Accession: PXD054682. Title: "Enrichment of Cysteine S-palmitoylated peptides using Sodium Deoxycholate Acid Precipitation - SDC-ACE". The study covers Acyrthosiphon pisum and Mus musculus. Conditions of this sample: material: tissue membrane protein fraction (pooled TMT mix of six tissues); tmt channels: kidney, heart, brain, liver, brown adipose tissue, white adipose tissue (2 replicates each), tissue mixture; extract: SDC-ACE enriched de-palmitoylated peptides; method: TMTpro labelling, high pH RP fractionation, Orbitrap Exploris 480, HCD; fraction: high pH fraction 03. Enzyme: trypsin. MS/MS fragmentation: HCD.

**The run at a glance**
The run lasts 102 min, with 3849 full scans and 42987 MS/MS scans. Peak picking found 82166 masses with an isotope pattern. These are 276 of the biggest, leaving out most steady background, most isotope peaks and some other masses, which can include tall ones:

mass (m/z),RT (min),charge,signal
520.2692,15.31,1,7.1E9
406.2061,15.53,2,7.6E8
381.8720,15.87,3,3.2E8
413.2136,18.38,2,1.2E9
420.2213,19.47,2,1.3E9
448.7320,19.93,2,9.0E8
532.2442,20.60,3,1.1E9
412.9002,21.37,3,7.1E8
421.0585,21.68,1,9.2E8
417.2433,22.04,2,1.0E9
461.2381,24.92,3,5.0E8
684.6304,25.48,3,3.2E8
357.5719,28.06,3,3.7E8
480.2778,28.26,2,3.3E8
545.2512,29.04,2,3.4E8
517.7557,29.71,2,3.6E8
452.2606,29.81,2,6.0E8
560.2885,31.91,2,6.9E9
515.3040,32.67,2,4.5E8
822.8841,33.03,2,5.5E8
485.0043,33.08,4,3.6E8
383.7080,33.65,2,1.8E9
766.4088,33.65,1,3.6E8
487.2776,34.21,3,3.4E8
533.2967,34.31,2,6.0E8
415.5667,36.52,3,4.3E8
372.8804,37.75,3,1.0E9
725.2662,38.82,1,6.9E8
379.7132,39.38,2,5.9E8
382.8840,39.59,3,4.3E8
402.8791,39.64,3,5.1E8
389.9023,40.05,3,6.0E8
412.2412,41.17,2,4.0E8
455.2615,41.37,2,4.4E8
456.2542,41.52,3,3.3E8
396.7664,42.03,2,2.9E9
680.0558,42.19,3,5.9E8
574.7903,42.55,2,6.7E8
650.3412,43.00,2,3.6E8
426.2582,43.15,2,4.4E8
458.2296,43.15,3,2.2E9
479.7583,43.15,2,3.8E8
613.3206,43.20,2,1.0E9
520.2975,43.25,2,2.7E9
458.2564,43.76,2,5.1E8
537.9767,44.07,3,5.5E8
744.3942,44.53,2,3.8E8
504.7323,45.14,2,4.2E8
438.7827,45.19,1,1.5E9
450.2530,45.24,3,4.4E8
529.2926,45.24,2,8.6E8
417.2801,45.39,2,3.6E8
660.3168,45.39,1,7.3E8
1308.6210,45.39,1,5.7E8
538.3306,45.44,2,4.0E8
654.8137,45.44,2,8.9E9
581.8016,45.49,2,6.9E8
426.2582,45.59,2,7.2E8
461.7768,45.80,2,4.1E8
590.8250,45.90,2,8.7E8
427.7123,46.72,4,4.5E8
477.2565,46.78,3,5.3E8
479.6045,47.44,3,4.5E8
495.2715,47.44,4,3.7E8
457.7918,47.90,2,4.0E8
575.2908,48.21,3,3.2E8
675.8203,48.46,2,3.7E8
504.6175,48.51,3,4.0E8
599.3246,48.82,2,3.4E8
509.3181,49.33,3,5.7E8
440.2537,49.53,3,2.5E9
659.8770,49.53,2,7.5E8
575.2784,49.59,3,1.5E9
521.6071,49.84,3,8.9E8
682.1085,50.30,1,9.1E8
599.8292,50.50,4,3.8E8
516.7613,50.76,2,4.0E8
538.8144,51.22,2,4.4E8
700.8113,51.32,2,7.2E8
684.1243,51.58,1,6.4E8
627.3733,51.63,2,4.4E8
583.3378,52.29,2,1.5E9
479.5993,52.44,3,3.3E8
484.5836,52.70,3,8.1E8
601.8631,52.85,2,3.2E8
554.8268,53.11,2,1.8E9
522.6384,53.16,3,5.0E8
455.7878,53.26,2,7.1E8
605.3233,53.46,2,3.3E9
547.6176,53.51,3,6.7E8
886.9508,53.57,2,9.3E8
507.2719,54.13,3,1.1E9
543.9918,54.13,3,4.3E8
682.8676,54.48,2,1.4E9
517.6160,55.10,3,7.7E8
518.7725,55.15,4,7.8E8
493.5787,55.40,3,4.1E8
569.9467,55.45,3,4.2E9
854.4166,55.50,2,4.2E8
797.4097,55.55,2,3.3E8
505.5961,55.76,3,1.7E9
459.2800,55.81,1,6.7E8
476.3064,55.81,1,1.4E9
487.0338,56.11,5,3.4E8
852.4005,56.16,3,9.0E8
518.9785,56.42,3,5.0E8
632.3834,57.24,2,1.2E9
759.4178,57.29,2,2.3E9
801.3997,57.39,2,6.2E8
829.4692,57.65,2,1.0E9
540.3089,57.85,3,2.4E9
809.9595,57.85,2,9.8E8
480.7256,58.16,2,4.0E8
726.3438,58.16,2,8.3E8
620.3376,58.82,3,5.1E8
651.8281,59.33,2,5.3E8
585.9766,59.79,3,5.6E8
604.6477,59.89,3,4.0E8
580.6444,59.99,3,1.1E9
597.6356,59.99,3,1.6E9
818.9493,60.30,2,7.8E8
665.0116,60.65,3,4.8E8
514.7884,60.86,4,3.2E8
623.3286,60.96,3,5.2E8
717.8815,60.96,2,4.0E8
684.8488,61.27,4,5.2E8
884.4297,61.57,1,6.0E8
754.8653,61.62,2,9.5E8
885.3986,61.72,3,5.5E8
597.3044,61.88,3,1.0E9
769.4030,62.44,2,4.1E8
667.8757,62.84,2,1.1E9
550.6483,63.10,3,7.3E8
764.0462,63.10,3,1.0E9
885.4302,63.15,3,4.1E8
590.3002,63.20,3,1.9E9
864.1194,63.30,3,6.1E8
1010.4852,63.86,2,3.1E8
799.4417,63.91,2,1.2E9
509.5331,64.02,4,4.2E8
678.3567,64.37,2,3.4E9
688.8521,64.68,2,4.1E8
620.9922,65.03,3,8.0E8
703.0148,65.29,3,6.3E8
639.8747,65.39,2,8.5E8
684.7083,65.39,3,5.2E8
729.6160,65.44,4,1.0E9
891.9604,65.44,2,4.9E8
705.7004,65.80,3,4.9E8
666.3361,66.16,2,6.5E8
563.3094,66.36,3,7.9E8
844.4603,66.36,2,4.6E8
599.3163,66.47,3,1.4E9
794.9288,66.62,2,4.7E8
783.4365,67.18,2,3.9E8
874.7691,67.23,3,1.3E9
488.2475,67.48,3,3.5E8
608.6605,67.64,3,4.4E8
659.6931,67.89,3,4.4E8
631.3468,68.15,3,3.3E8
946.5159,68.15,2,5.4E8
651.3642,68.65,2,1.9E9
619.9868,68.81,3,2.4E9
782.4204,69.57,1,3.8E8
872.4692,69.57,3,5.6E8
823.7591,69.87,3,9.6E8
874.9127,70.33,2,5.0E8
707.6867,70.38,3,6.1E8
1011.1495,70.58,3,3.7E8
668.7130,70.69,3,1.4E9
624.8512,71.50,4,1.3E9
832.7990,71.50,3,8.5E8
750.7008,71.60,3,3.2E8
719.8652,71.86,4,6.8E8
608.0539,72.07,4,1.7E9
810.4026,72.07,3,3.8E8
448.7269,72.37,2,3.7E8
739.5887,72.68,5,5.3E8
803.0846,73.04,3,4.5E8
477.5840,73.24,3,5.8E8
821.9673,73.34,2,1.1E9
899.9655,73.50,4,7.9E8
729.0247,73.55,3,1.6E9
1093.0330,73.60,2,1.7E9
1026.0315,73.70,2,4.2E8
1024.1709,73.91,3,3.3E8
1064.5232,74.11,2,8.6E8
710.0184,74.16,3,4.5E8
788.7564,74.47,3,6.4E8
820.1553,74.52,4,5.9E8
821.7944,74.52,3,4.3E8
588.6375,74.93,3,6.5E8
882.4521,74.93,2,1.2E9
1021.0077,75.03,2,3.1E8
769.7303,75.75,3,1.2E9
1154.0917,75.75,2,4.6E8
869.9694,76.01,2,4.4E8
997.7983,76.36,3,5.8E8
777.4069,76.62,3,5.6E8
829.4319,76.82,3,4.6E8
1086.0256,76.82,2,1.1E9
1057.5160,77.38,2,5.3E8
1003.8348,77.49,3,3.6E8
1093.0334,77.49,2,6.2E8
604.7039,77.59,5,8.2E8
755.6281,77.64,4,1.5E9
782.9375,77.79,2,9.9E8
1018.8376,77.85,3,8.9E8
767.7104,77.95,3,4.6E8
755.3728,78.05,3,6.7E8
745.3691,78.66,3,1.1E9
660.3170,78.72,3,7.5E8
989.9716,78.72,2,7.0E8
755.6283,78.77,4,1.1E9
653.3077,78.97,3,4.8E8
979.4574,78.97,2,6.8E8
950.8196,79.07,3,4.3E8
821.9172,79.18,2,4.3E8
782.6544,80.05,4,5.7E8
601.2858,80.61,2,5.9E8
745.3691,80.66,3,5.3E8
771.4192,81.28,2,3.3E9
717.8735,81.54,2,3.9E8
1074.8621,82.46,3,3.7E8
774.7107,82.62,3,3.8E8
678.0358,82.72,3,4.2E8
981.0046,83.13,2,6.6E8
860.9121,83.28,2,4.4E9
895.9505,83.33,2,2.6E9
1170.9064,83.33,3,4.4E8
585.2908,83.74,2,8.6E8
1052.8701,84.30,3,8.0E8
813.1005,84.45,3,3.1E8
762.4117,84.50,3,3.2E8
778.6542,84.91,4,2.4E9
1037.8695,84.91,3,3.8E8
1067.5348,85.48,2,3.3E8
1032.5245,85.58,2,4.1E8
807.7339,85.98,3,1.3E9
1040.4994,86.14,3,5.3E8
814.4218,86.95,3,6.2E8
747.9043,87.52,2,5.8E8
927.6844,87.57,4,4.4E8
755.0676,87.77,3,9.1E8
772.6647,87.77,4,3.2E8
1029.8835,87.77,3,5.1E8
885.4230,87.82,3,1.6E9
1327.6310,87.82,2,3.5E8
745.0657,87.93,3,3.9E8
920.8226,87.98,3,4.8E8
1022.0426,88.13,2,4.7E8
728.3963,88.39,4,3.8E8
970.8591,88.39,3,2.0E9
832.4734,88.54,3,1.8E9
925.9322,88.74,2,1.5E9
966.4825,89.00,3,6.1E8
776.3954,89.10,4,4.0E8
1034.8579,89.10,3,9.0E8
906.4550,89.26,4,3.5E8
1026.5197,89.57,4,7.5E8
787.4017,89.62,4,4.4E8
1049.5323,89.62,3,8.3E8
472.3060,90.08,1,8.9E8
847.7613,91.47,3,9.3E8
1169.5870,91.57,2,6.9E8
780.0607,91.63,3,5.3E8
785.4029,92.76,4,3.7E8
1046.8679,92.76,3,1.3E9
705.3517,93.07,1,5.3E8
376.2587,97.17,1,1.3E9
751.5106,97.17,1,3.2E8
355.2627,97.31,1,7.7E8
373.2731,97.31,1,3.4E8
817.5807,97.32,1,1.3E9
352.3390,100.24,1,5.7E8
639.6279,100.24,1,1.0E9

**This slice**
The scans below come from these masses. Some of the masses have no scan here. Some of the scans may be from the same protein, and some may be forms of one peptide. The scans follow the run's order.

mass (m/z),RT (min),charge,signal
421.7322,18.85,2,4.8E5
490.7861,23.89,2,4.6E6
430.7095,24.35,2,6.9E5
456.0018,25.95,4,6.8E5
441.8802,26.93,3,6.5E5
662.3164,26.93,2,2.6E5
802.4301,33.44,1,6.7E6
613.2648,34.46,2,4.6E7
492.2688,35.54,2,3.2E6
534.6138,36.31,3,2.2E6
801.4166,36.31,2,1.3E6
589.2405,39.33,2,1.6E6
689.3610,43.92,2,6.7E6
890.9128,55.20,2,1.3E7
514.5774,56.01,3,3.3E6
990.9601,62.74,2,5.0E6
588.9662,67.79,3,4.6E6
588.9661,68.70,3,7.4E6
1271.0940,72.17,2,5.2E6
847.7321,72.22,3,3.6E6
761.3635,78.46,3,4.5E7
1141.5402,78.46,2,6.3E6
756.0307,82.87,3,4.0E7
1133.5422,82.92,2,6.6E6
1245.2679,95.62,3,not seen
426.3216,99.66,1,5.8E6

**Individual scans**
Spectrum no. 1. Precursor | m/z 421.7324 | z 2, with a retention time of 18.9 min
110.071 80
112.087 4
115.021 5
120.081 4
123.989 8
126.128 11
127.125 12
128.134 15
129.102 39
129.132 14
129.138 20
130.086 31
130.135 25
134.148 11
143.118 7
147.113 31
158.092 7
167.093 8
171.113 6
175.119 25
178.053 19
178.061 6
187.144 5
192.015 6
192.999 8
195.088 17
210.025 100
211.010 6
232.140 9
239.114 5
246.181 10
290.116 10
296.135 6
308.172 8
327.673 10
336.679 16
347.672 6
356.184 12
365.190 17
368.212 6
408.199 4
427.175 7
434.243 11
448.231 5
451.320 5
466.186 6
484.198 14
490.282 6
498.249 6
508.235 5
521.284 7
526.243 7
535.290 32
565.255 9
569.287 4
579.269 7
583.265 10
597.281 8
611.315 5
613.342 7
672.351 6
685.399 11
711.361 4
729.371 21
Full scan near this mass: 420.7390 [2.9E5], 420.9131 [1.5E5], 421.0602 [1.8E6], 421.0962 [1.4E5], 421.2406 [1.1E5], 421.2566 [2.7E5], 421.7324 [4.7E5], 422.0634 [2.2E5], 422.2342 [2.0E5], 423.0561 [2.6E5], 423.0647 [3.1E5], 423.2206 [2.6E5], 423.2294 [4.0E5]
Proposed sequence: IGHTGMVK 99%
Protein: Ankyrin-1 (Ank1, Q02357)
Peak annotations: immonium H (110.071) | y1-H2O (129.102) | y5 (535.290) | y1-NH3 (130.086) | y1 (147.113) | y7 (729.371) | y7^2 (365.190) | y6^2 (336.679) | y7-H2O^2 (356.184) | y4 (434.243) | y2 (246.181) | y6-H2O^2 (327.673) | internal-TGM (290.116) | b6 (597.281) | b3 (308.172) | b6-H2O (579.269) | internal-HTGM (427.175) | a2 (143.118) | internal-GHT (296.135) | y6 (672.351) | b2 (171.113) | b5-H2O (448.231) | y7-H2O (711.361) | a6 (569.287)

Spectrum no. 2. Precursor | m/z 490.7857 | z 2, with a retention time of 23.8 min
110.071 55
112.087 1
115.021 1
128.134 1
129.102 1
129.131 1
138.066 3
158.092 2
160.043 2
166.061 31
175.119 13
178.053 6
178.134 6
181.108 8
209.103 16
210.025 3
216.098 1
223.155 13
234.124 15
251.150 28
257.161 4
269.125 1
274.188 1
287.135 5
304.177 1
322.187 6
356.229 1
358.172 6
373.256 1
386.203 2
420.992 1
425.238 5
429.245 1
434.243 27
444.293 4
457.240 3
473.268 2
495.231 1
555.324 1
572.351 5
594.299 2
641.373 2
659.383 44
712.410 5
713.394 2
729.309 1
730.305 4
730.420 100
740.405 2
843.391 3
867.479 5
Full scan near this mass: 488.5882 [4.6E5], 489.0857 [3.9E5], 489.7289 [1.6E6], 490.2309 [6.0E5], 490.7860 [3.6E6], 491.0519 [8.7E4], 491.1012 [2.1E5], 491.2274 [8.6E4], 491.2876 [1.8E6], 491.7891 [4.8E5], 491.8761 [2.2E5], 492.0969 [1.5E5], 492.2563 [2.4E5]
Proposed sequence: IHASQAVVR 99%
Protein: Cell adhesion molecule 4 (Cadm4, Q8R464)
Peak annotations: y7 (730.420) | immonium H (110.071) | y6 (659.383) | b2 (251.150) | y8^2 (434.243) | internal-HA (209.103) | y1 (175.119) | a2 (223.155) | internal-HA-CO (181.108) | internal-ASQA (358.172) | b3 (322.187) | y8 (867.479) | y8-H2O^2 (425.238) | y5 (572.351) | internal-ASQ (287.135) | y7-H2O (712.410) | y2-NH3 (257.161) | y4 (444.293) | y1-NH3 (158.092) | y6-H2O (641.373) | internal-SQAV (386.203) | y7-NH3 (713.394) | y3-NH3 (356.229) | immonium R-NH3 (112.087) | internal-SQ (216.098) | y2 (274.188) | y5-NH3 (555.324) | b3-H2O (304.177) | y3 (373.256) | internal-ASQ-H2O (269.125)

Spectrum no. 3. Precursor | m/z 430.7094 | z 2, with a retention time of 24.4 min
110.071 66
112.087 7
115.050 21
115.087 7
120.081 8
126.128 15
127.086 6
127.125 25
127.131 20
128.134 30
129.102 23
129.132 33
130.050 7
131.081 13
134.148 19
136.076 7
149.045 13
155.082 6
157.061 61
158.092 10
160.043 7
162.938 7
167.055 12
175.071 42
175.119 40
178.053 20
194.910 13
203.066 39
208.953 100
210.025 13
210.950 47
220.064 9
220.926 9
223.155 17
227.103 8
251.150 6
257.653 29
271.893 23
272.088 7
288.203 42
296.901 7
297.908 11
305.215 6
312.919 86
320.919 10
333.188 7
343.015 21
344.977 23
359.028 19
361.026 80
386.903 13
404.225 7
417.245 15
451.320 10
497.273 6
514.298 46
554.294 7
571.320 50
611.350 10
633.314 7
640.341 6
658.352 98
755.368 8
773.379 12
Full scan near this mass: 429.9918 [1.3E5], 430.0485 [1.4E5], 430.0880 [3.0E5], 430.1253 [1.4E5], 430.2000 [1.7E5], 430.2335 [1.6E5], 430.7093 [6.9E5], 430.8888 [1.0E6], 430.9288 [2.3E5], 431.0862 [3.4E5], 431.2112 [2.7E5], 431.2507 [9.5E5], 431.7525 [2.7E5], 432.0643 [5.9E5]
Proposed sequence: SDSGPELR 99%
Protein: Synaptogyrin-3 (Syngr3, Q8R191) (or a close relative)
Peak annotations: y6 (658.352) | y5 (571.320) | y4 (514.298) | y2 (288.203) | a2 (175.071) | y1 (175.119) | b2 (203.066) | y4^2 (257.653) | y3 (417.245) | y7 (773.379) | y1-NH3 (158.092) | y7-H2O (755.368) | y5-NH3 (554.294) | immonium R-NH3 (112.087) | b3-H2O (272.088) | y4-NH3 (497.273) | y6-H2O (640.341)

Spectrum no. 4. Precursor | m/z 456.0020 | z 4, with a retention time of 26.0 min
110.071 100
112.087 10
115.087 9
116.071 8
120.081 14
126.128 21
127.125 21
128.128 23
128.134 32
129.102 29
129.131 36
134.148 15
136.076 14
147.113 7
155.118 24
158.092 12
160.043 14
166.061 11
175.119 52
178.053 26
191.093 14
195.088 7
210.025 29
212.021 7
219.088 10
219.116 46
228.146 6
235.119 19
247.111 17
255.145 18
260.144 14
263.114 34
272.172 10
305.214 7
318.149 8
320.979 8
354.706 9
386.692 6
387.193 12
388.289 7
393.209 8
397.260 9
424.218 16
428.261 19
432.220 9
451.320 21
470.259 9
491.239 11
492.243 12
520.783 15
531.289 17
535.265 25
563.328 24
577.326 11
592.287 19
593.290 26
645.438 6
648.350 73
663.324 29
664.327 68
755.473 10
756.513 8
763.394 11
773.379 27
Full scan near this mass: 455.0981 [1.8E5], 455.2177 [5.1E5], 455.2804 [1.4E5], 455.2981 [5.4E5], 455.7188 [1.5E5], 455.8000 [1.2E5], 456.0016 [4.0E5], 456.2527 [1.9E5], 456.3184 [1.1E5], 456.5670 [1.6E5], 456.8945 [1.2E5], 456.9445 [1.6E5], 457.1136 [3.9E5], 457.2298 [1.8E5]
Proposed sequence: RAIRGQQETLHVQER 99%
Protein: Mitochondrial adenyl nucleotide antiporter SLC25A23 (Slc25a23, Q6GQS1)
Peak annotations: immonium H (110.071) | y1 (175.119) | y4 (531.289) | b9^2 (520.783) | y1-NH3 (158.092) | b10^2 (577.326) | immonium R-NH3 (112.087) | b8^2 (470.259) | y3 (432.220) | b2 (228.146)
Probable co-eluting peptide: M[Oxidation]VATGVC[Carbamidomethyl]R, 2+, precursor 455.22. Ions: b2 (247.111) | b3 (318.149) | y4 (491.239) | y5 (592.287) | y6 (663.324)

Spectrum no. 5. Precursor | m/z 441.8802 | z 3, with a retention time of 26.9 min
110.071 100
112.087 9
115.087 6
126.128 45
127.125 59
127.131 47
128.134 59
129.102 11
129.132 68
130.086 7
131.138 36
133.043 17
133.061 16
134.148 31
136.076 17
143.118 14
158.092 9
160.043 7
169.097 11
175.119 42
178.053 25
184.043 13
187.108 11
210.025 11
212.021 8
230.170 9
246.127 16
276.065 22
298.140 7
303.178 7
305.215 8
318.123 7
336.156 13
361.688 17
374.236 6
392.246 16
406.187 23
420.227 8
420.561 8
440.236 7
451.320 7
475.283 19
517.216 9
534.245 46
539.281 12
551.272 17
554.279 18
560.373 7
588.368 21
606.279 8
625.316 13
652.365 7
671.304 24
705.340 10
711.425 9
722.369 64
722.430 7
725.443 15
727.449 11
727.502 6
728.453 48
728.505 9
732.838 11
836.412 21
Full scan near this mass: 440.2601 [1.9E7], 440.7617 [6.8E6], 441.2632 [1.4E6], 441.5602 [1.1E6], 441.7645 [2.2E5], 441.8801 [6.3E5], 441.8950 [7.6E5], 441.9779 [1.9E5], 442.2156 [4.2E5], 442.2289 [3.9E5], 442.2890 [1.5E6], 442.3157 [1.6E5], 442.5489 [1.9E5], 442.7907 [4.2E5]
Proposed sequence: VDC[Carbamidomethyl]LNPANHQR 99%
Protein: 1-phosphatidylinositol 3-phosphate 5-kinase (Pikfyve, Q9Z1T6)
Peak annotations: immonium H (110.071) | y6 (722.369) | y1 (175.119) | y7 (836.412) | y4 (554.279) | y6^2 (361.688) | immonium C(cam) (133.043) | y5 (625.316) | a2 (187.108) | y6-NH3 (705.340) | y1-NH3 (158.092) | immonium R-NH3 (112.087) | y2 (303.178) | y3 (440.236)

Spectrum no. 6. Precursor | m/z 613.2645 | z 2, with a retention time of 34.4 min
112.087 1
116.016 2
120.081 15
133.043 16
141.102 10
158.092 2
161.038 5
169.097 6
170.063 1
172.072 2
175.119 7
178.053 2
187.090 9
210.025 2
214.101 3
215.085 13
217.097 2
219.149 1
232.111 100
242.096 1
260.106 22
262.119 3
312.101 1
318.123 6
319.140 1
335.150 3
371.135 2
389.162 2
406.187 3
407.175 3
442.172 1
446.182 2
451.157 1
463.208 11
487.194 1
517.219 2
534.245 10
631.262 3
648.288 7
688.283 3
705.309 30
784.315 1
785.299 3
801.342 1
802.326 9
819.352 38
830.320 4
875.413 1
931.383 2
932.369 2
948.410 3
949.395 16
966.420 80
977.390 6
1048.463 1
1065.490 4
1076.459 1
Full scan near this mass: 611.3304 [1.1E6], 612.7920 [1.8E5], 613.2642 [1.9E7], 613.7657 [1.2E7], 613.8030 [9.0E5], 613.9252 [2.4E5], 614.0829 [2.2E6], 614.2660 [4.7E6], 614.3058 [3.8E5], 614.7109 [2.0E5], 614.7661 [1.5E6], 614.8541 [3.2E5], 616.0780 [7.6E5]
Proposed sequence: C[Carbamidomethyl]VFNGNAGAC[Carbamidomethyl]R 99%
Protein: Synaptogyrin-3 (Syngr3, Q8R191)
Peak annotations: a2 (232.111) | y9 (966.420) | y8 (819.352) | y7 (705.309) | b2 (260.106) | y9-NH3 (949.395) | a1 (133.043) | immonium F (120.081) | y4 (463.208) | y5 (534.245) | b8-H2O (802.326) | y1 (175.119) | y6 (648.288) | y2-NH3 (318.123) | y10 (1065.490) | b3 (407.175) | y7-NH3 (688.283) | y2 (335.150) | y6-NH3 (631.262) | internal-FN (262.119) | y3 (406.187) | y4-NH3 (446.182) | y5-NH3 (517.219) | b3-H2O (389.162) | y1-NH3 (158.092) | internal-NG (172.072) | internal-FNG (319.140) | immonium R-NH3 (112.087) | y10-NH3 (1048.463) | b2-H2O (242.096)

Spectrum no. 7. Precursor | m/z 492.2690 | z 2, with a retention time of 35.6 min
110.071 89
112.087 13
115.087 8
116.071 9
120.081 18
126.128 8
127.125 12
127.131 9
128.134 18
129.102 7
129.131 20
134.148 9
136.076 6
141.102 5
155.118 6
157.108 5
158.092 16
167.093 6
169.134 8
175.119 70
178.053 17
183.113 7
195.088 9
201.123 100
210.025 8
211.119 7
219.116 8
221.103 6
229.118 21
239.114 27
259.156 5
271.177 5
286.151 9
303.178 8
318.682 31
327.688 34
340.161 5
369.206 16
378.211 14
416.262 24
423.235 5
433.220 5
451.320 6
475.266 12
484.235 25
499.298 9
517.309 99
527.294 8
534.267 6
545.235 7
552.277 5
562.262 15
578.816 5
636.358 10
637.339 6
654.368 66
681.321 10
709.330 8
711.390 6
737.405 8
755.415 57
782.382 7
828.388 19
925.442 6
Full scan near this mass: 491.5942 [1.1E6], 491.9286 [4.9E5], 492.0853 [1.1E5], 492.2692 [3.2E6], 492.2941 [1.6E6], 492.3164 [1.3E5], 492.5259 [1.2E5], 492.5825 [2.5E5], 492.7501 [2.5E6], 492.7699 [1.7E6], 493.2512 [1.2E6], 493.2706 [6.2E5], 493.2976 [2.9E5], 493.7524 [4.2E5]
Proposed sequence: DLTHTLQR 99%
Protein: Phosphatidylinositol-3-phosphatase SAC1 (Sacm1l, Q9EP69)
Peak annotations: a2 (201.123) | y4 (517.309) | immonium H (110.071) | y1 (175.119) | y5 (654.368) | y6 (755.415) | y5^2 (327.688) | y5-H2O^2 (318.682) | internal-TH (239.114) | y3 (416.262) | b2 (229.118) | y6-H2O^2 (369.206) | y1-NH3 (158.092) | y6^2 (378.211) | immonium R-NH3 (112.087) | y5-H2O (636.358) | y4-H2O (499.298) | y2-NH3 (286.151) | y2 (303.178) | y6-H2O (737.405) | internal-TH-CO (211.119) | y5-NH3 (637.339) | internal-TH-H2O (221.103) | y1-H2O (157.108) | y4^2 (259.156) | internal-THT (340.161)

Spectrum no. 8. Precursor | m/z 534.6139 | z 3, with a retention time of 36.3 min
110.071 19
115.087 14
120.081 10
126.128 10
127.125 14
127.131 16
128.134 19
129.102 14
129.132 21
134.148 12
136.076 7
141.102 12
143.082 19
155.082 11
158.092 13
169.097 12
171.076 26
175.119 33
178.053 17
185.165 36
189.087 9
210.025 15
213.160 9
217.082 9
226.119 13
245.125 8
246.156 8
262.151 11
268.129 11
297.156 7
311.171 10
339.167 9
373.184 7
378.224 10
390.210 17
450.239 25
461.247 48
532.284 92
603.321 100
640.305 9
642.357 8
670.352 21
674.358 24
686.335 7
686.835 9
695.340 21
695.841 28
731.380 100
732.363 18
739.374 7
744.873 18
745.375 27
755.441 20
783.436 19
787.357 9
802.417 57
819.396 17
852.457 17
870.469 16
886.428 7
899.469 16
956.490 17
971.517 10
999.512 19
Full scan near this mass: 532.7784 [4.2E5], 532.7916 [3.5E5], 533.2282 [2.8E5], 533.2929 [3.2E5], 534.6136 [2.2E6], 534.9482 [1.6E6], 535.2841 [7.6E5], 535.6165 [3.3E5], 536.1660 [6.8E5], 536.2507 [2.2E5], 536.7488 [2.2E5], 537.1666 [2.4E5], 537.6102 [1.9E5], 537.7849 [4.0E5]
Proposed sequence: IVERDGLSEAAAQSR 99%
Protein: Bifunctional coenzyme A synthase (Coasy, Q9DBL7)
Peak annotations: y6 (603.321) | y5 (532.284) | y4 (461.247) | a2 (185.165) | y1 (175.119) | y13^2 isotope (695.841) | y14^2 isotope (745.375) | y13^2 (695.340) | b6 (670.352) | a7 (755.441) | b9 (999.512) | internal-AA (143.082) | b7 (783.436) | y14^2 (744.873) | y7 (732.363) | b8-H2O (852.457) | y8 (819.396) | y3 (390.210) | b8 (870.469) | internal-AA-CO (115.087) | y1-NH3 (158.092) | y2 (262.151) | a9 (971.517) | internal-SE (217.082) | y13-H2O^2 isotope (686.835) | internal-SE-CO (189.087) | b2 (213.160) | y2-NH3 (245.125) | a6 (642.357) | y3-NH3 (373.184) | y13-H2O^2 (686.335)

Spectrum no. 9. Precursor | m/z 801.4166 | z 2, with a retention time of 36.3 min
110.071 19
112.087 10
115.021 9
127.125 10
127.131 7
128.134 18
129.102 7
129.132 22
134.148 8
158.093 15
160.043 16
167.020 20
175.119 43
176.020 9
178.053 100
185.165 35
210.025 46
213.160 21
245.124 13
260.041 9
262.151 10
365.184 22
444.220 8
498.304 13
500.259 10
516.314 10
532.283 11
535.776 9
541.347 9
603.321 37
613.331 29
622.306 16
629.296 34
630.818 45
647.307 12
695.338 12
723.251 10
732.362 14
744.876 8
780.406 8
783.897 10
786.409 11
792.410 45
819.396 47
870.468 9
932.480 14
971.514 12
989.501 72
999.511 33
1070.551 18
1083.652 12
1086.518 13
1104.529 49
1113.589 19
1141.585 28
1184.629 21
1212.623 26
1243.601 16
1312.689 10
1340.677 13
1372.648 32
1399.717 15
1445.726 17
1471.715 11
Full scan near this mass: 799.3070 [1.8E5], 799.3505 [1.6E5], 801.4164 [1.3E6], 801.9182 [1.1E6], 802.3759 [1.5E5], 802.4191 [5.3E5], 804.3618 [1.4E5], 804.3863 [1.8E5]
Same neutral mass as scan 8, at another charge and at about the same time. Shared peaks include scan 8's y1, y2, y5, y6, y7, y8, y13^2 and y14^2.
Proposed sequence: IVERDGLSEAAAQSR 99%
Protein: Bifunctional coenzyme A synthase (Coasy, Q9DBL7)
Peak annotations: y10 (989.501) | y11 (1104.529) | y8 (819.396) | y12^2 (630.818) | prec-H2O^2 (792.410) | y1 (175.119) | y6 (603.321) | a2 (185.165) | b9 (999.511) | y13-NH3 (1372.648) | b5 (613.331) | b11 (1141.585) | b12 (1212.623) | b2 (213.160) | a12 (1184.629) | a11 (1113.589) | b10 (1070.551) | y12-NH3 (1243.601) | y12-NH3^2 (622.306) | y1-NH3 (158.093) | y7 (732.362) | y9 (932.480) | y2-NH3 (245.124) | b4 (498.304) | b13 (1340.677) | y11-H2O (1086.518) | a9 (971.514) | y13^2 (695.338) | y5 (532.283) | y14-NH3 (1471.715) | immonium R-NH3 (112.087) | b9^2 (500.259) | y2 (262.151) | a13 (1312.689) | b8 (870.468) | b10^2 (535.776) | y14^2 (744.876) | y4-NH3 (444.220)

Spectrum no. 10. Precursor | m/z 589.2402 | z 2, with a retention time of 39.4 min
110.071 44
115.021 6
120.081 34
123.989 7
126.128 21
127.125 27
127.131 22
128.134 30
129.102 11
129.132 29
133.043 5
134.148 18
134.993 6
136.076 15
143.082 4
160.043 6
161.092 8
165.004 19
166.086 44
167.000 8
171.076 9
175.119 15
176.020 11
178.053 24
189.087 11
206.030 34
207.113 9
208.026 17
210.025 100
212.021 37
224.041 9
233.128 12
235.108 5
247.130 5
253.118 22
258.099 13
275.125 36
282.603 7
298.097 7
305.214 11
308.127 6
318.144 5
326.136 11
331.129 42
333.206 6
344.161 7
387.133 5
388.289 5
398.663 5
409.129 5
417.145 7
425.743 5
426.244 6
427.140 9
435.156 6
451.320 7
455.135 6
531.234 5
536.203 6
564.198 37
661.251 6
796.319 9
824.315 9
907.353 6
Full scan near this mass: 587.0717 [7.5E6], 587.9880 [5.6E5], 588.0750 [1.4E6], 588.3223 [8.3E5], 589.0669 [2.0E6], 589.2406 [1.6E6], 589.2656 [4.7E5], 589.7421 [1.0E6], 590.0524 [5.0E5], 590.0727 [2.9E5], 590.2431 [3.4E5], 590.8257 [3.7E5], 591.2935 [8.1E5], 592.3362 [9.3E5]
Proposed sequence: HHC[Carbamidomethyl]EPYTSF 99%
Protein: MICOS complex subunit Mic26 (Apoo, Q9DCZ4)
Peak annotations: y1 (166.086) | immonium H (110.071) | b5^2 (331.129) | b4 (564.198) | b2 (275.125) | immonium F (120.081) | y2 (253.118) | immonium Y (136.076) | internal-HC[Carbamidomethyl]E (427.140) | b6 (824.315) | a6 (796.319) | b4^2 (282.603) | b3-H2O (417.145) | b3 (435.156) | b5 (661.251) | a4 (536.203) | b7-H2O (907.353) | internal-HC[Carbamidomethyl]E-H2O (409.129) | internal-C[Carbamidomethyl]EP (387.133) | a2 (247.130) | y2-H2O (235.108) | immonium C(cam) (133.043)

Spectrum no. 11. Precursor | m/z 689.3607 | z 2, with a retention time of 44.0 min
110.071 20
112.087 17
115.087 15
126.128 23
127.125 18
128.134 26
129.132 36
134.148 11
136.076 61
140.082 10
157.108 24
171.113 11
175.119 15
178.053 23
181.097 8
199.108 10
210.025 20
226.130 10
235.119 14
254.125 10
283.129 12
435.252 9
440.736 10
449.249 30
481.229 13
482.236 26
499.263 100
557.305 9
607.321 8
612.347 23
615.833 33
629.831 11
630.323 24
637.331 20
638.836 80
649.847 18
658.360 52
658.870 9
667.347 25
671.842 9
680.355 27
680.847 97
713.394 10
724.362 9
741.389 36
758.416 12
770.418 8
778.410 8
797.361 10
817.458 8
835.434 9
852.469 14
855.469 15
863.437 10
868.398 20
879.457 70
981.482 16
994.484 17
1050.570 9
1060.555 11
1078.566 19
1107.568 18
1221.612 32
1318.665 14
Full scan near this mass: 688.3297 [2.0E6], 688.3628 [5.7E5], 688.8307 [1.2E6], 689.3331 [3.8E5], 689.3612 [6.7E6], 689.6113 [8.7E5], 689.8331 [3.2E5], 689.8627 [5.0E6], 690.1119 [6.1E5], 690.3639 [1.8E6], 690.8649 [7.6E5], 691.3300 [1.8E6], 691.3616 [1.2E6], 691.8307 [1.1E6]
Proposed sequence: RNLDIERPTYT 99%
Protein: Tubulin alpha-4A chain (Tuba4a, P68368) (or a close relative)
Peak annotations: b4 (499.263) | prec-NH3^2 (680.847) | y7 (879.457) | immonium Y (136.076) | b6 (741.389) | y10 (1221.612) | b7^2 (449.249) | prec-H2O^2 (680.355) | b4-NH3 (482.236) | b5 (612.347) | y5 (637.331) | b9-NH3 (1078.566) | y9 (1107.568) | immonium R-NH3 (112.087) | y8 (994.484) | y4 (481.229) | y2 (283.129) | b10^2 (629.831) | internal-PT-CO (171.113) | b2-NH3 (254.125) | internal-PT (199.108) | a6 (713.394) | b7-NH3^2 (440.736) | b6-NH3 (724.362) | internal-PT-H2O (181.097)

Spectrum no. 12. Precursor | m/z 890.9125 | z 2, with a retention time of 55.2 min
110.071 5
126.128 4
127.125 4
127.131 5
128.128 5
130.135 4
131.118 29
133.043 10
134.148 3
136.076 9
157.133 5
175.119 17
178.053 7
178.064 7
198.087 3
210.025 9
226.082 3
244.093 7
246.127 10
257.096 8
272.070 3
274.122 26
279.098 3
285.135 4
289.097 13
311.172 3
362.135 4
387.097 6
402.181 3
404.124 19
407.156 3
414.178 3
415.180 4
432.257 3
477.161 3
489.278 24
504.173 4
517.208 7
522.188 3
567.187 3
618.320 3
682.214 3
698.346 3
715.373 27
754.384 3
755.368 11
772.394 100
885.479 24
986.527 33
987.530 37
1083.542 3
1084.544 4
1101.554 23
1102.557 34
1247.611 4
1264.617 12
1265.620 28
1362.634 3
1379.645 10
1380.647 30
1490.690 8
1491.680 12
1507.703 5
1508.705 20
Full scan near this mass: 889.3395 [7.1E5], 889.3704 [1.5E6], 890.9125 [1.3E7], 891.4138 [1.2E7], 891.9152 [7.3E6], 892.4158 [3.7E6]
Proposed sequence: LC[Carbamidomethyl]QDYDTIGPEGGSLR 99%
Protein: Ankyrin-1 (Ank1, Q02357)
Peak annotations: y8 (772.394) | y10 isotope (987.530) | y10 (986.527) | y7 (715.373) | b2 (274.122) | y9 (885.479) | y5 (489.278) | y11 (1101.554) | internal-C[Carbamidomethyl]QD (404.124) | y1 (175.119) | internal-C[Carbamidomethyl]Q (289.097) | y12 (1264.617) | y8-NH3 (755.368) | y13 (1379.645) | immonium C(cam) (133.043) | a2 (246.127) | immonium Y (136.076) | internal-QD (244.093) | b4 (517.208) | y14 (1507.703) | y4 (432.257) | internal-DY (279.098) | y8-H2O (754.384) | y6 (618.320) | b3 (402.181) | y7-NH3 (698.346) | internal-C[Carbamidomethyl]QDY (567.187) | internal-QDY (407.156) | y11-H2O (1083.542)

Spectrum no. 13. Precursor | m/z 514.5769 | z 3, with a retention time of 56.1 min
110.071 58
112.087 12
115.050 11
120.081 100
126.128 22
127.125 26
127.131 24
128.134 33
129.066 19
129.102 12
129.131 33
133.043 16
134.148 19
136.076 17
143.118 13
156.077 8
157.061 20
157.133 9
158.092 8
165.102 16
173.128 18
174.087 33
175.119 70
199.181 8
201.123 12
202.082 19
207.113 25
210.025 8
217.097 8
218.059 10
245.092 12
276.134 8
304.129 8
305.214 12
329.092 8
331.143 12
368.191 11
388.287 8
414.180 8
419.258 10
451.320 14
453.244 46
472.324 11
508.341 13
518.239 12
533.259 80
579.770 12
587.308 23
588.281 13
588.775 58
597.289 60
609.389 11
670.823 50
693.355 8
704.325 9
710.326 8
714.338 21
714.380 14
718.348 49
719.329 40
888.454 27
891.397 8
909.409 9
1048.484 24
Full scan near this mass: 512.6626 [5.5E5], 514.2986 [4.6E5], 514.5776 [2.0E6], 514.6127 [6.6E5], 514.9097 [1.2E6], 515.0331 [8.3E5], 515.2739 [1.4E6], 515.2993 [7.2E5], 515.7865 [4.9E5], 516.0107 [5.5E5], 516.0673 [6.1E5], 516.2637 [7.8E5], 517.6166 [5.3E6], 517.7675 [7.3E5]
Proposed sequence: NSFQC[Carbamidomethyl]GIMC[Carbamidomethyl]LRR 99%
Protein: Liprin-alpha 1 (Ppfia1, B8QI33)
Peak annotations: immonium F (120.081) | y8^2 (533.259) | y1 (175.119) | y9^2 (597.289) | y9-NH3^2 (588.775) | y10^2 (670.823) | y5-NH3 (718.348) | y7^2 (453.244) | a2 (174.087) | y7-NH3 (888.454) | y8-NH3 (1048.484) | y4-NH3 (587.308) | y11^2 (714.338) | b2 (202.082) | immonium C(cam) (133.043) | b3-H2O (331.143) | immonium R-NH3 (112.087) | y5^2 (368.191) | internal-C[Carbamidomethyl]G (218.059) | internal-FQ (276.134) | y1-NH3 (158.092)

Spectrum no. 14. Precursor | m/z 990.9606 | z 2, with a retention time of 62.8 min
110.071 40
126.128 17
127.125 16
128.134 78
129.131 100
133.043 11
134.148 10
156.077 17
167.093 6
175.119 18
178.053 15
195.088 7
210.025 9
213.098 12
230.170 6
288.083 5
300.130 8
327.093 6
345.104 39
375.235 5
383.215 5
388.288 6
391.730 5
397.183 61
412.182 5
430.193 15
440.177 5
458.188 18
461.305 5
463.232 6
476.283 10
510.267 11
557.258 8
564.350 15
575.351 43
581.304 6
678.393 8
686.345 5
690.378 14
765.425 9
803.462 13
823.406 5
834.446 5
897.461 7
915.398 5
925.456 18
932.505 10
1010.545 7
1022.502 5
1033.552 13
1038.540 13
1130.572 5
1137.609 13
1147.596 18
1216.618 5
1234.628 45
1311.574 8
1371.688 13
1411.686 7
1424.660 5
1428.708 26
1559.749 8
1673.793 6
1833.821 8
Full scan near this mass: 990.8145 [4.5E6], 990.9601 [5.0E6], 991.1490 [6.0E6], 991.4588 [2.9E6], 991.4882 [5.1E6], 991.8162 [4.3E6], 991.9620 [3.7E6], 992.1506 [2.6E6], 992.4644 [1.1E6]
Proposed sequence: DDGGIVIC[Carbamidomethyl]EAQNQALPSGH 99%
Protein: Cell adhesion molecule 4 (Cadm4, Q8R464)
Peak annotations: y4 (397.183) | immonium H (110.071) | b4 (345.104) | b5 (458.188) | y1 (156.077) | a5 (430.193) | y2 (213.098) | y5 (510.267) | immonium C(cam) (133.043) | y3 (300.130) | b6 (557.258) | y12 (1311.574) | y2-H2O (195.088) | b4-H2O (327.093) | y6 (581.304) | y8 (823.406) | b3 (288.083) | y13 (1424.660) | b5-H2O (440.177) | y10 (1022.502)

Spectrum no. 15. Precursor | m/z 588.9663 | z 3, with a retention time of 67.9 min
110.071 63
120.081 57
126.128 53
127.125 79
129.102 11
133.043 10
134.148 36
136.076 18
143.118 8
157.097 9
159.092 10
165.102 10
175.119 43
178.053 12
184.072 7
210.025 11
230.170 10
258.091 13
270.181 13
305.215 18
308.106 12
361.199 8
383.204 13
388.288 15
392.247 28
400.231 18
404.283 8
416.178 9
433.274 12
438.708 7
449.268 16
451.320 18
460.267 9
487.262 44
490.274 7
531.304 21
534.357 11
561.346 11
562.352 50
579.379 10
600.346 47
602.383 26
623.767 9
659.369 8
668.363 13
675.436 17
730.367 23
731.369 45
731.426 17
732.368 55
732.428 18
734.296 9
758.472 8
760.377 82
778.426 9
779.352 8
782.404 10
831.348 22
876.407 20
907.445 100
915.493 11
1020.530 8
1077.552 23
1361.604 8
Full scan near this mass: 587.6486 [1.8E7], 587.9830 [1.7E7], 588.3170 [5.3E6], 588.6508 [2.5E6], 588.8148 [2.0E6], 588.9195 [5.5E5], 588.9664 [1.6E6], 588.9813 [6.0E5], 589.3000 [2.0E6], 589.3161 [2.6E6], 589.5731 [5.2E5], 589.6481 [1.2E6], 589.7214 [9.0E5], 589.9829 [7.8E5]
Proposed sequence: KMKVGEC[Carbamidomethyl]FNHAVWR at M+3 85%
Protein: Phosphatidylinositol-3-phosphatase SAC1 (Sacm1l, Q9EP69)
Peak annotations: immonium H (110.071) | immonium F (120.081) | y1 (175.119) | y4 (531.304) | y5 (668.363) | y6 (782.404) | immonium C(cam) (133.043) | immonium W (159.092) | y3 (460.267) | y2 (361.199)

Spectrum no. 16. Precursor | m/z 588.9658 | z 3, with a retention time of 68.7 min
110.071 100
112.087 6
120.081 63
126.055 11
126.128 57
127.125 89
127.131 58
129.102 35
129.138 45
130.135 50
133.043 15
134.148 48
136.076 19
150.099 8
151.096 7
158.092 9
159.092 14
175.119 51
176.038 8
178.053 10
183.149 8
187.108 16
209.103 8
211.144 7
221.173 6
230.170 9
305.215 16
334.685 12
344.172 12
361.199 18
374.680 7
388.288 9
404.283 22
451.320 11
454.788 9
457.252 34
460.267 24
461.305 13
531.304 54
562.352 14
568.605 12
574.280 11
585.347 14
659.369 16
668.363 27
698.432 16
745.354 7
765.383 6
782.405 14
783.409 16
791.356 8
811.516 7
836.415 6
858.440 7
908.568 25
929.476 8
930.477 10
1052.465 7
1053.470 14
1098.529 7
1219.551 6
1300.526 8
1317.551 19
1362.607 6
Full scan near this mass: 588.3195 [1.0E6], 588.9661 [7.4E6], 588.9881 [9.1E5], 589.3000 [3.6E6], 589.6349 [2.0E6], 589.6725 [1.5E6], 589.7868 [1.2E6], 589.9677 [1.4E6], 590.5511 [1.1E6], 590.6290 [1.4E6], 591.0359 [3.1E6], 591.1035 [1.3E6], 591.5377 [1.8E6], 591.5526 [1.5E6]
Proposed sequence: KMKVGEC[Carbamidomethyl]FNHAVWR at M+3 99%
Protein: Phosphatidylinositol-3-phosphatase SAC1 (Sacm1l, Q9EP69)
Peak annotations: immonium H (110.071) | immonium F (120.081) | y4 (531.304) | y1 (175.119) | y5 (668.363) | y3 (460.267) | y2 (361.199) | y6 isotope (783.409) | immonium C(cam) (133.043) | y6 (782.405) | immonium W (159.092) | y5^2 (334.685) | y2-NH3 (344.172) | y7 isotope (930.477) | y1-NH3 (158.092) | y7 (929.476) | y6-NH3 (765.383) | immonium R-NH3 (112.087)

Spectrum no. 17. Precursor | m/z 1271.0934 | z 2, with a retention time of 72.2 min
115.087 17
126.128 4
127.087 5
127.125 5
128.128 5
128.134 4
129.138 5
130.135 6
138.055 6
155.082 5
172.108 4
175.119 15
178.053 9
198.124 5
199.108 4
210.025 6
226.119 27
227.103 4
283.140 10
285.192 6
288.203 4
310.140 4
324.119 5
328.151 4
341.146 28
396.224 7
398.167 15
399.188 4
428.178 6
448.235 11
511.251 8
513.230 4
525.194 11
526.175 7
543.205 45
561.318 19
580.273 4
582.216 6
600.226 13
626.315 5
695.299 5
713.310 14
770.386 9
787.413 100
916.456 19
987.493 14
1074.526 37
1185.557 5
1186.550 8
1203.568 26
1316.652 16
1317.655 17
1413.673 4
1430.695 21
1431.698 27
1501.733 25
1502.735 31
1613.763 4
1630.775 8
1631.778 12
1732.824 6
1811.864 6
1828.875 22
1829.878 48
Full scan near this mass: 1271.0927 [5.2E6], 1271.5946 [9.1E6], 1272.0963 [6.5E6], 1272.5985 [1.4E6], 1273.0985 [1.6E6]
Proposed sequence: LGPQDSDPTEANLESAEPELC[Carbamidomethyl]IR 99%
Protein: Inverted formin-2 (Inf2, Q0GNC1)
Peak annotations: y6 (787.413) | y16 isotope (1829.878) | internal-PQDSD (543.205) | y9 (1074.526) | y13 isotope (1502.735) | internal-PQD (341.146) | internal-PQ (226.119) | y12 isotope (1431.698) | y10 (1203.568) | y13 (1501.733) | y16 (1828.875) | y12 (1430.695) | y7 (916.456) | y4 (561.318) | y11 isotope (1317.655) | y11 (1316.652) | y1 (175.119) | internal-GPQD (398.167) | b7 (713.310) | y8 (987.493) | y14 isotope (1631.778) | y3 (448.235) | internal-GPQ (283.140) | y6-NH3 (770.386) | y14 (1630.775) | b5 (511.251) | y10-NH3 (1186.550) | b4 (396.224) | y16-NH3 (1811.864) | internal-PQDS (428.178) | b7-H2O (695.299) | y10-H2O (1185.557) | internal-PQ-CO (198.124) | internal-GP (155.082) | internal-GP-CO (127.087) | internal-PTEANL (626.315) | internal-PTEA (399.188) | y2 (288.203) | internal-PTEAN (513.230) | internal-PTE (328.151) | y12-NH3 (1413.673) | internal-PT (199.108) | internal-EP (227.103) | internal-PTE-H2O (310.140) | b6-H2O (580.273)

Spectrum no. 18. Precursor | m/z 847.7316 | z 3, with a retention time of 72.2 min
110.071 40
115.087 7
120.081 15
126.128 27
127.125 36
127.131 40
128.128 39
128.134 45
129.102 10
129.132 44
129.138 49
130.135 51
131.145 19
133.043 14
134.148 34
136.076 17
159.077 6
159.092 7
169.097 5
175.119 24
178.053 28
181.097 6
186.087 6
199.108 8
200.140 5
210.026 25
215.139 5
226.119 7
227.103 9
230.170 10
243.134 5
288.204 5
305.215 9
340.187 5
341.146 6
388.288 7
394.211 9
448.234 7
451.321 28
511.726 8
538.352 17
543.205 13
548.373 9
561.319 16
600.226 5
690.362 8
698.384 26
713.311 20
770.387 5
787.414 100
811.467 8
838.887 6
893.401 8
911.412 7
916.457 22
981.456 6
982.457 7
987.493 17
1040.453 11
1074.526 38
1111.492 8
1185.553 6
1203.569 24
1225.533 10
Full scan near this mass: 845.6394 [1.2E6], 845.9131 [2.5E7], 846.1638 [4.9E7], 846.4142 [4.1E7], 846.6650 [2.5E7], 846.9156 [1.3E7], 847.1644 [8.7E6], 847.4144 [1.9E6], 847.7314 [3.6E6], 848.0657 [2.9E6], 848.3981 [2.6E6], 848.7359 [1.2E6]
The same neutral mass as scan 17, at another charge and at about the same time. The peaks in common include scan 17's y2, y3, y4, y6, y7, y8, y9 and y10.
Proposed sequence: LGPQDSDPTEANLESAEPELC[Carbamidomethyl]IR 99%
Protein: Inverted formin-2 (Inf2, Q0GNC1)
Peak annotations: y6 (787.414) | y9 (1074.526) | y1 (175.119) | y10 (1203.569) | y7 (916.457) | b7 (713.311) | y8 (987.493) | y4 (561.319) | immonium C(cam) (133.043) | internal-PQDSD (543.205) | b10 (1040.453) | b12 (1225.533) | y6^2 (394.211) | b11 (1111.492) | y5 (690.362) | b9-H2O (893.401) | b9 (911.412) | y3 (448.234) | y10-H2O (1185.553) | internal-PQD (341.146) | y6-NH3 (770.387) | y2 (288.204) | internal-PEL (340.187)

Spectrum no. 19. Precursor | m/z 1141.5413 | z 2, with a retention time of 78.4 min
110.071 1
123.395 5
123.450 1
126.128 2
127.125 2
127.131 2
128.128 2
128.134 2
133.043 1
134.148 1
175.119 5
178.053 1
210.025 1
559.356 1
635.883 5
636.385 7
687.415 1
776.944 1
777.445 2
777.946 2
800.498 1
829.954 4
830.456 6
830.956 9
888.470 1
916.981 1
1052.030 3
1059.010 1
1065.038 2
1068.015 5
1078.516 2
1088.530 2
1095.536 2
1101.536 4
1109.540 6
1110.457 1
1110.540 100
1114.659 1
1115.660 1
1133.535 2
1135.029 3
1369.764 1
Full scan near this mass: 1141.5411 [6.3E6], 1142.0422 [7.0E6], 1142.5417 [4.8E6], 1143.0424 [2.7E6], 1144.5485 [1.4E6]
Proposed sequence: SNC[Carbamidomethyl]M[Oxidation]DC[Carbamidomethyl]LDRTNVIQSLLAR 90%
Protein: Phosphatidylinositol-3-phosphatase SAC1 (Sacm1l, Q9EP69)
Peak annotations: y14^2 2nd isotope (830.956) | y11^2 isotope (636.385) | prec-CH4SO^2 (1109.540) | y14^2 isotope (830.456) | y1 (175.119) | y11^2 (635.883) | y14^2 (829.954) | y10 isotope (1115.660) | y6 (687.415) | y7 (800.498) | y10 (1114.659) | y5 (559.356) | immonium C(cam) (133.043)

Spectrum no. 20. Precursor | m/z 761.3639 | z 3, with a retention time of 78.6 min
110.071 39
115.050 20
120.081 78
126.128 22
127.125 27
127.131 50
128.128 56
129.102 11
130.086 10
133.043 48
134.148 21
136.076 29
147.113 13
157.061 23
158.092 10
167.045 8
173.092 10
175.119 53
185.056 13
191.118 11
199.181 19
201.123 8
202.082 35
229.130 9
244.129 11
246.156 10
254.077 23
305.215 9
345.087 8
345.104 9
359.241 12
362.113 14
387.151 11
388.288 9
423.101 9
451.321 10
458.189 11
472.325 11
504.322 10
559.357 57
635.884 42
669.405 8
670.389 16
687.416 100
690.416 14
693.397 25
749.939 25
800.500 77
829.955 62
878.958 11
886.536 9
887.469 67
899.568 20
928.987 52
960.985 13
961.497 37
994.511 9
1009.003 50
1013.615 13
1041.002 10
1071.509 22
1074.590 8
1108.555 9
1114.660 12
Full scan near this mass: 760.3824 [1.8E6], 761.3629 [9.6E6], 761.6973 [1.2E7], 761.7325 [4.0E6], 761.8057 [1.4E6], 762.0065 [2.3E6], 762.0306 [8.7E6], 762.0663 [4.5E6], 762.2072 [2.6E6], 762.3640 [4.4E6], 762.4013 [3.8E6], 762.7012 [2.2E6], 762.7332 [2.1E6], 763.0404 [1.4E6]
The same neutral mass as scan 19, at another charge and at about the same time. Recurring here: scan 19's y1, y5, y6, y7, y10, y11^2 and y14^2.
Proposed sequence: SNC[Carbamidomethyl]M[Oxidation]DC[Carbamidomethyl]LDRTNVIQSLLAR 99%
Protein: Phosphatidylinositol-3-phosphatase SAC1 (Sacm1l, Q9EP69)
Peak annotations: y6 (687.416) | y7 (800.500) | y15^2 (887.469) | y14^2 (829.955) | y5 (559.357) | y1 (175.119) | y16-CH4SO^2 (928.987) | y17-CH4SO^2 (1009.003) | immonium C(cam) (133.043) | y11^2 (635.884) | b2 (202.082) | y12^2 (693.397) | y13^2 (749.939) | y8 (899.568) | y6-NH3 (670.389) | b3 (362.113) | b2-NH3 (185.056) | y16^2 (960.985) | y9 (1013.615) | y10 (1114.660) | y3 (359.241) | y4 (472.325) | y15-NH3^2 (878.958) | y2 (246.156) | y17^2 (1041.002) | y1-NH3 (158.092) | internal-C[Carbamidomethyl]M[Oxidation]D (423.101) | y2-NH3 (229.130) | internal-SL (201.123) | y6-H2O (669.405) | b3-NH3 (345.087)
Probable co-eluting peptide: IITHPNFNGNTLDNDIMLIK, 3+, precursor 761.73. Ions: y1 (147.113) | y4 (504.322) | y8 (961.497) | b9 (994.511) | y9 (1074.590) | b10 (1108.555)

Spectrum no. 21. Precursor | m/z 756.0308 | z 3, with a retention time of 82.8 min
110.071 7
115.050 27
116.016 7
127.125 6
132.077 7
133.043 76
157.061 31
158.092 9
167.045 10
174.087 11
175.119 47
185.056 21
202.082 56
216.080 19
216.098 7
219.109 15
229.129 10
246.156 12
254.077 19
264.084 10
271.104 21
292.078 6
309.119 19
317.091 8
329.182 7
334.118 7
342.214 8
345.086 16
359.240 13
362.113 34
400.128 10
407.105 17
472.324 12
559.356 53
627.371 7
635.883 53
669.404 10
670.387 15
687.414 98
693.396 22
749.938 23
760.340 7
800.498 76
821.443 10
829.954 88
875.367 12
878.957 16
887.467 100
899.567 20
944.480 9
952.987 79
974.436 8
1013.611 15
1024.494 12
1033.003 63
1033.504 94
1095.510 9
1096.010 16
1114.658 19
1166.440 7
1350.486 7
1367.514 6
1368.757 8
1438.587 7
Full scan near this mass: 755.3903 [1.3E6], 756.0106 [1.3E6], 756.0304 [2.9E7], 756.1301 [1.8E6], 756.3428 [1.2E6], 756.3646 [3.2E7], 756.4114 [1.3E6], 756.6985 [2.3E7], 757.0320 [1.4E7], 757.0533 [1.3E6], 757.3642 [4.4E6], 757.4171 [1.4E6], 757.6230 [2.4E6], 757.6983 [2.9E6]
Compared with scan 19, this peptide measures about 16.00 Da lighter. The peaks in common include that scan's y1, y5, y6, y7, y10, y11^2 and y14^2.
Proposed sequence: SNC[Carbamidomethyl]MDC[Carbamidomethyl]LDRTNVIQSLLAR 99%
Protein: Phosphatidylinositol-3-phosphatase SAC1 (Sacm1l, Q9EP69)
Peak annotations: y15^2 (887.467) | y6 (687.414) | y17^2 isotope (1033.504) | y14^2 (829.954) | y16^2 (952.987) | y7 (800.498) | immonium C(cam) (133.043) | y17^2 (1033.003) | b2 (202.082) | y5 (559.356) | y11^2 (635.883) | y1 (175.119) | b3 (362.113) | y13^2 (749.938) | y12^2 (693.396) | b2-NH3 (185.056) | y8 (899.567) | y10 (1114.658) | internal-C[Carbamidomethyl]MD (407.105) | b3-NH3 (345.086) | y15-NH3^2 (878.957) | y9 (1013.611) | y6-NH3 (670.387) | y3 (359.240) | y2 (246.156) | y17-NH3^2 (1024.494) | y4 (472.324) | a2 (174.087) | y2-NH3 (229.129) | internal-C[Carbamidomethyl]M-CO (264.084) | y14-NH3^2 (821.443) | y6-H2O (669.404) | y16-NH3^2 (944.480) | y1-NH3 (158.092) | y3-NH3 (342.214) | y12-NH3 (1368.757) | b11-NH3 (1350.486) | internal-IQS (329.182) | internal-TN (216.098) | a3 (334.118) | y11-NH3^2 (627.371) | b11 (1367.514) | internal-C[Carbamidomethyl]M (292.078)

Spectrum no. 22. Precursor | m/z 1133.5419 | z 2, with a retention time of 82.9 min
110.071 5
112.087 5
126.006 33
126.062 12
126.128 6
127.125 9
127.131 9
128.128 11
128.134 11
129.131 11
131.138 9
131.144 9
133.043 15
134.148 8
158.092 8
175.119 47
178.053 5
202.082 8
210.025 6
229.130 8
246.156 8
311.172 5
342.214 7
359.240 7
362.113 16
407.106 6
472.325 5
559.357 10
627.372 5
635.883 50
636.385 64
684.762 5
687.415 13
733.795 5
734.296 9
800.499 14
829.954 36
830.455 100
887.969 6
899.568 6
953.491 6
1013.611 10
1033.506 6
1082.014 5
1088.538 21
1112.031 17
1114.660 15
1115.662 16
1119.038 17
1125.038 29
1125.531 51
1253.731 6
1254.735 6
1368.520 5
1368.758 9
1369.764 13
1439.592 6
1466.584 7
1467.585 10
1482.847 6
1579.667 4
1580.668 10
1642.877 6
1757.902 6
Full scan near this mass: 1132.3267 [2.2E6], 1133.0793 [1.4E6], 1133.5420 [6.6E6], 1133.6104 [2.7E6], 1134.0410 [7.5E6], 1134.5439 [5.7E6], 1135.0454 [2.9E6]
The same neutral mass as scan 21, at another charge and at about the same time. Recurring here: scan 21's y5, y6, y7, y8, y9, y10, y11^2 and y14^2.
Proposed sequence: SNC[Carbamidomethyl]MDC[Carbamidomethyl]LDRTNVIQSLLAR 99%
Protein: Phosphatidylinositol-3-phosphatase SAC1 (Sacm1l, Q9EP69)
Peak annotations: y11^2 isotope (636.385) | y11^2 (635.883) | y1 (175.119) | y14^2 (829.954) | b3 (362.113) | y10 isotope (1115.662) | y10 (1114.660) | immonium C(cam) (133.043) | y7 (800.499) | y6 (687.415) | y12-NH3 isotope (1369.764) | y9 (1013.611) | b12 isotope (1467.585) | y5 (559.357) | b12^2 isotope (734.296) | y12-NH3 (1368.758) | y2 (246.156) | y2-NH3 (229.130) | y1-NH3 (158.092) | b2 (202.082) | b12 (1466.584) | y3-NH3 (342.214) | y3 (359.240) | y11-NH3 isotope (1254.735) | internal-C[Carbamidomethyl]MD (407.106) | y8 (899.568) | y11-NH3 (1253.731) | immonium R-NH3 (112.087) | b12^2 (733.795) | y11-NH3^2 (627.372) | y4 (472.325) | b13 (1579.667)

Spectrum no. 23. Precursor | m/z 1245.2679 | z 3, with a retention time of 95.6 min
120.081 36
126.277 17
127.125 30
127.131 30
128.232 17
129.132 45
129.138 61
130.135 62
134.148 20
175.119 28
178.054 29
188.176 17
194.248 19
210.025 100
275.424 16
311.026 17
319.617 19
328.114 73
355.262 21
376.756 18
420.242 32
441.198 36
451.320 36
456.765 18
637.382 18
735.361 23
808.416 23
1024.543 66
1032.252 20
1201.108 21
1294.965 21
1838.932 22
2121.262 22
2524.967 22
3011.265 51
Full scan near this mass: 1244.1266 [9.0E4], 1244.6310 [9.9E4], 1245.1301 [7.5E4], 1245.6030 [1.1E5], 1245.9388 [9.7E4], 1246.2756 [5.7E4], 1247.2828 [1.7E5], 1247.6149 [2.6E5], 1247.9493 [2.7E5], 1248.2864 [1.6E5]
Proposed sequence: no peptide assigned

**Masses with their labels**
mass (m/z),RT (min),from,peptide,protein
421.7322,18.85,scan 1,IGHTGMVK,Ank1
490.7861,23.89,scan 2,IHASQAVVR,Cadm4
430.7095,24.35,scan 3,SDSGPELR,Syngr3 (or a close relative)
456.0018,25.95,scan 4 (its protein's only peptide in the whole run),RAIRGQQETLHVQER,Slc25a23 (rests on one peptide)
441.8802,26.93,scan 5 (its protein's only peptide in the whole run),VDC[Carbamidomethyl]LNPANHQR,Pikfyve (rests on one peptide)
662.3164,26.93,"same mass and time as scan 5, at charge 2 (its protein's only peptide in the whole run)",VDC[Carbamidomethyl]LNPANHQR,Pikfyve (rests on one peptide)
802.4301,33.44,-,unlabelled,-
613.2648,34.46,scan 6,C[Carbamidomethyl]VFNGNAGAC[Carbamidomethyl]R,Syngr3
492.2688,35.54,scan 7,DLTHTLQR,Sacm1l
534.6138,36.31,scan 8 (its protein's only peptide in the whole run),IVERDGLSEAAAQSR,Coasy (rests on one peptide)
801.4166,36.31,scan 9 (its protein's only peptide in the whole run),IVERDGLSEAAAQSR,Coasy (rests on one peptide)
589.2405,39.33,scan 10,HHC[Carbamidomethyl]EPYTSF,Apoo
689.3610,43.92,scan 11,RNLDIERPTYT,Tuba4a (or a close relative)
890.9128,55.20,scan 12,LC[Carbamidomethyl]QDYDTIGPEGGSLR,Ank1
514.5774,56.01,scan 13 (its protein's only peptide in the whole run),NSFQC[Carbamidomethyl]GIMC[Carbamidomethyl]LRR,Ppfia1 (rests on one peptide)
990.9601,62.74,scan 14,DDGGIVIC[Carbamidomethyl]EAQNQALPSGH,Cadm4
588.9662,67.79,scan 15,KMKVGEC[Carbamidomethyl]FNHAVWR at M+3,Sacm1l
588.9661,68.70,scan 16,KMKVGEC[Carbamidomethyl]FNHAVWR at M+3,Sacm1l
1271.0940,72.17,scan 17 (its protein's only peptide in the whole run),LGPQDSDPTEANLESAEPELC[Carbamidomethyl]IR,Inf2 (rests on one peptide)
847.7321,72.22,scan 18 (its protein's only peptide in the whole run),LGPQDSDPTEANLESAEPELC[Carbamidomethyl]IR,Inf2 (rests on one peptide)
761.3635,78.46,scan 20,SNC[Carbamidomethyl]M[Oxidation]DC[Carbamidomethyl]LDRTNVIQSLLAR,Sacm1l
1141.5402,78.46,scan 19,SNC[Carbamidomethyl]M[Oxidation]DC[Carbamidomethyl]LDRTNVIQSLLAR,Sacm1l
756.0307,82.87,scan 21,SNC[Carbamidomethyl]MDC[Carbamidomethyl]LDRTNVIQSLLAR,Sacm1l
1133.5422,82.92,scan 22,SNC[Carbamidomethyl]MDC[Carbamidomethyl]LDRTNVIQSLLAR,Sacm1l
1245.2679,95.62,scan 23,unlabelled,-
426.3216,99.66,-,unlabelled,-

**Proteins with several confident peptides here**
- Scans 1 and 12: 2 peptides of Ankyrin-1 (Ank1, Q02357). These scans cover residues 476-483 and 1065-1080 of its 1862 residues.
- Scans 2 and 14: 2 peptides of Cell adhesion molecule 4 (Cadm4, Q8R464). These scans cover residues 192-210 and 228-236 of its 388 residues.
- Scans 3 and 6: 2 peptides of Synaptogyrin-3 (Syngr3, Q8R191). These scans cover residues 51-69 of its 229 residues. 1 of the peptides could also come from a close relative.
- Scans 7, 15, 16, 19, 20, 21 and 22: 3 peptides of Phosphatidylinositol-3-phosphatase SAC1 (Sacm1l, Q9EP69). These scans cover residues 78-91, 138-145 and 387-405 of its 587 residues.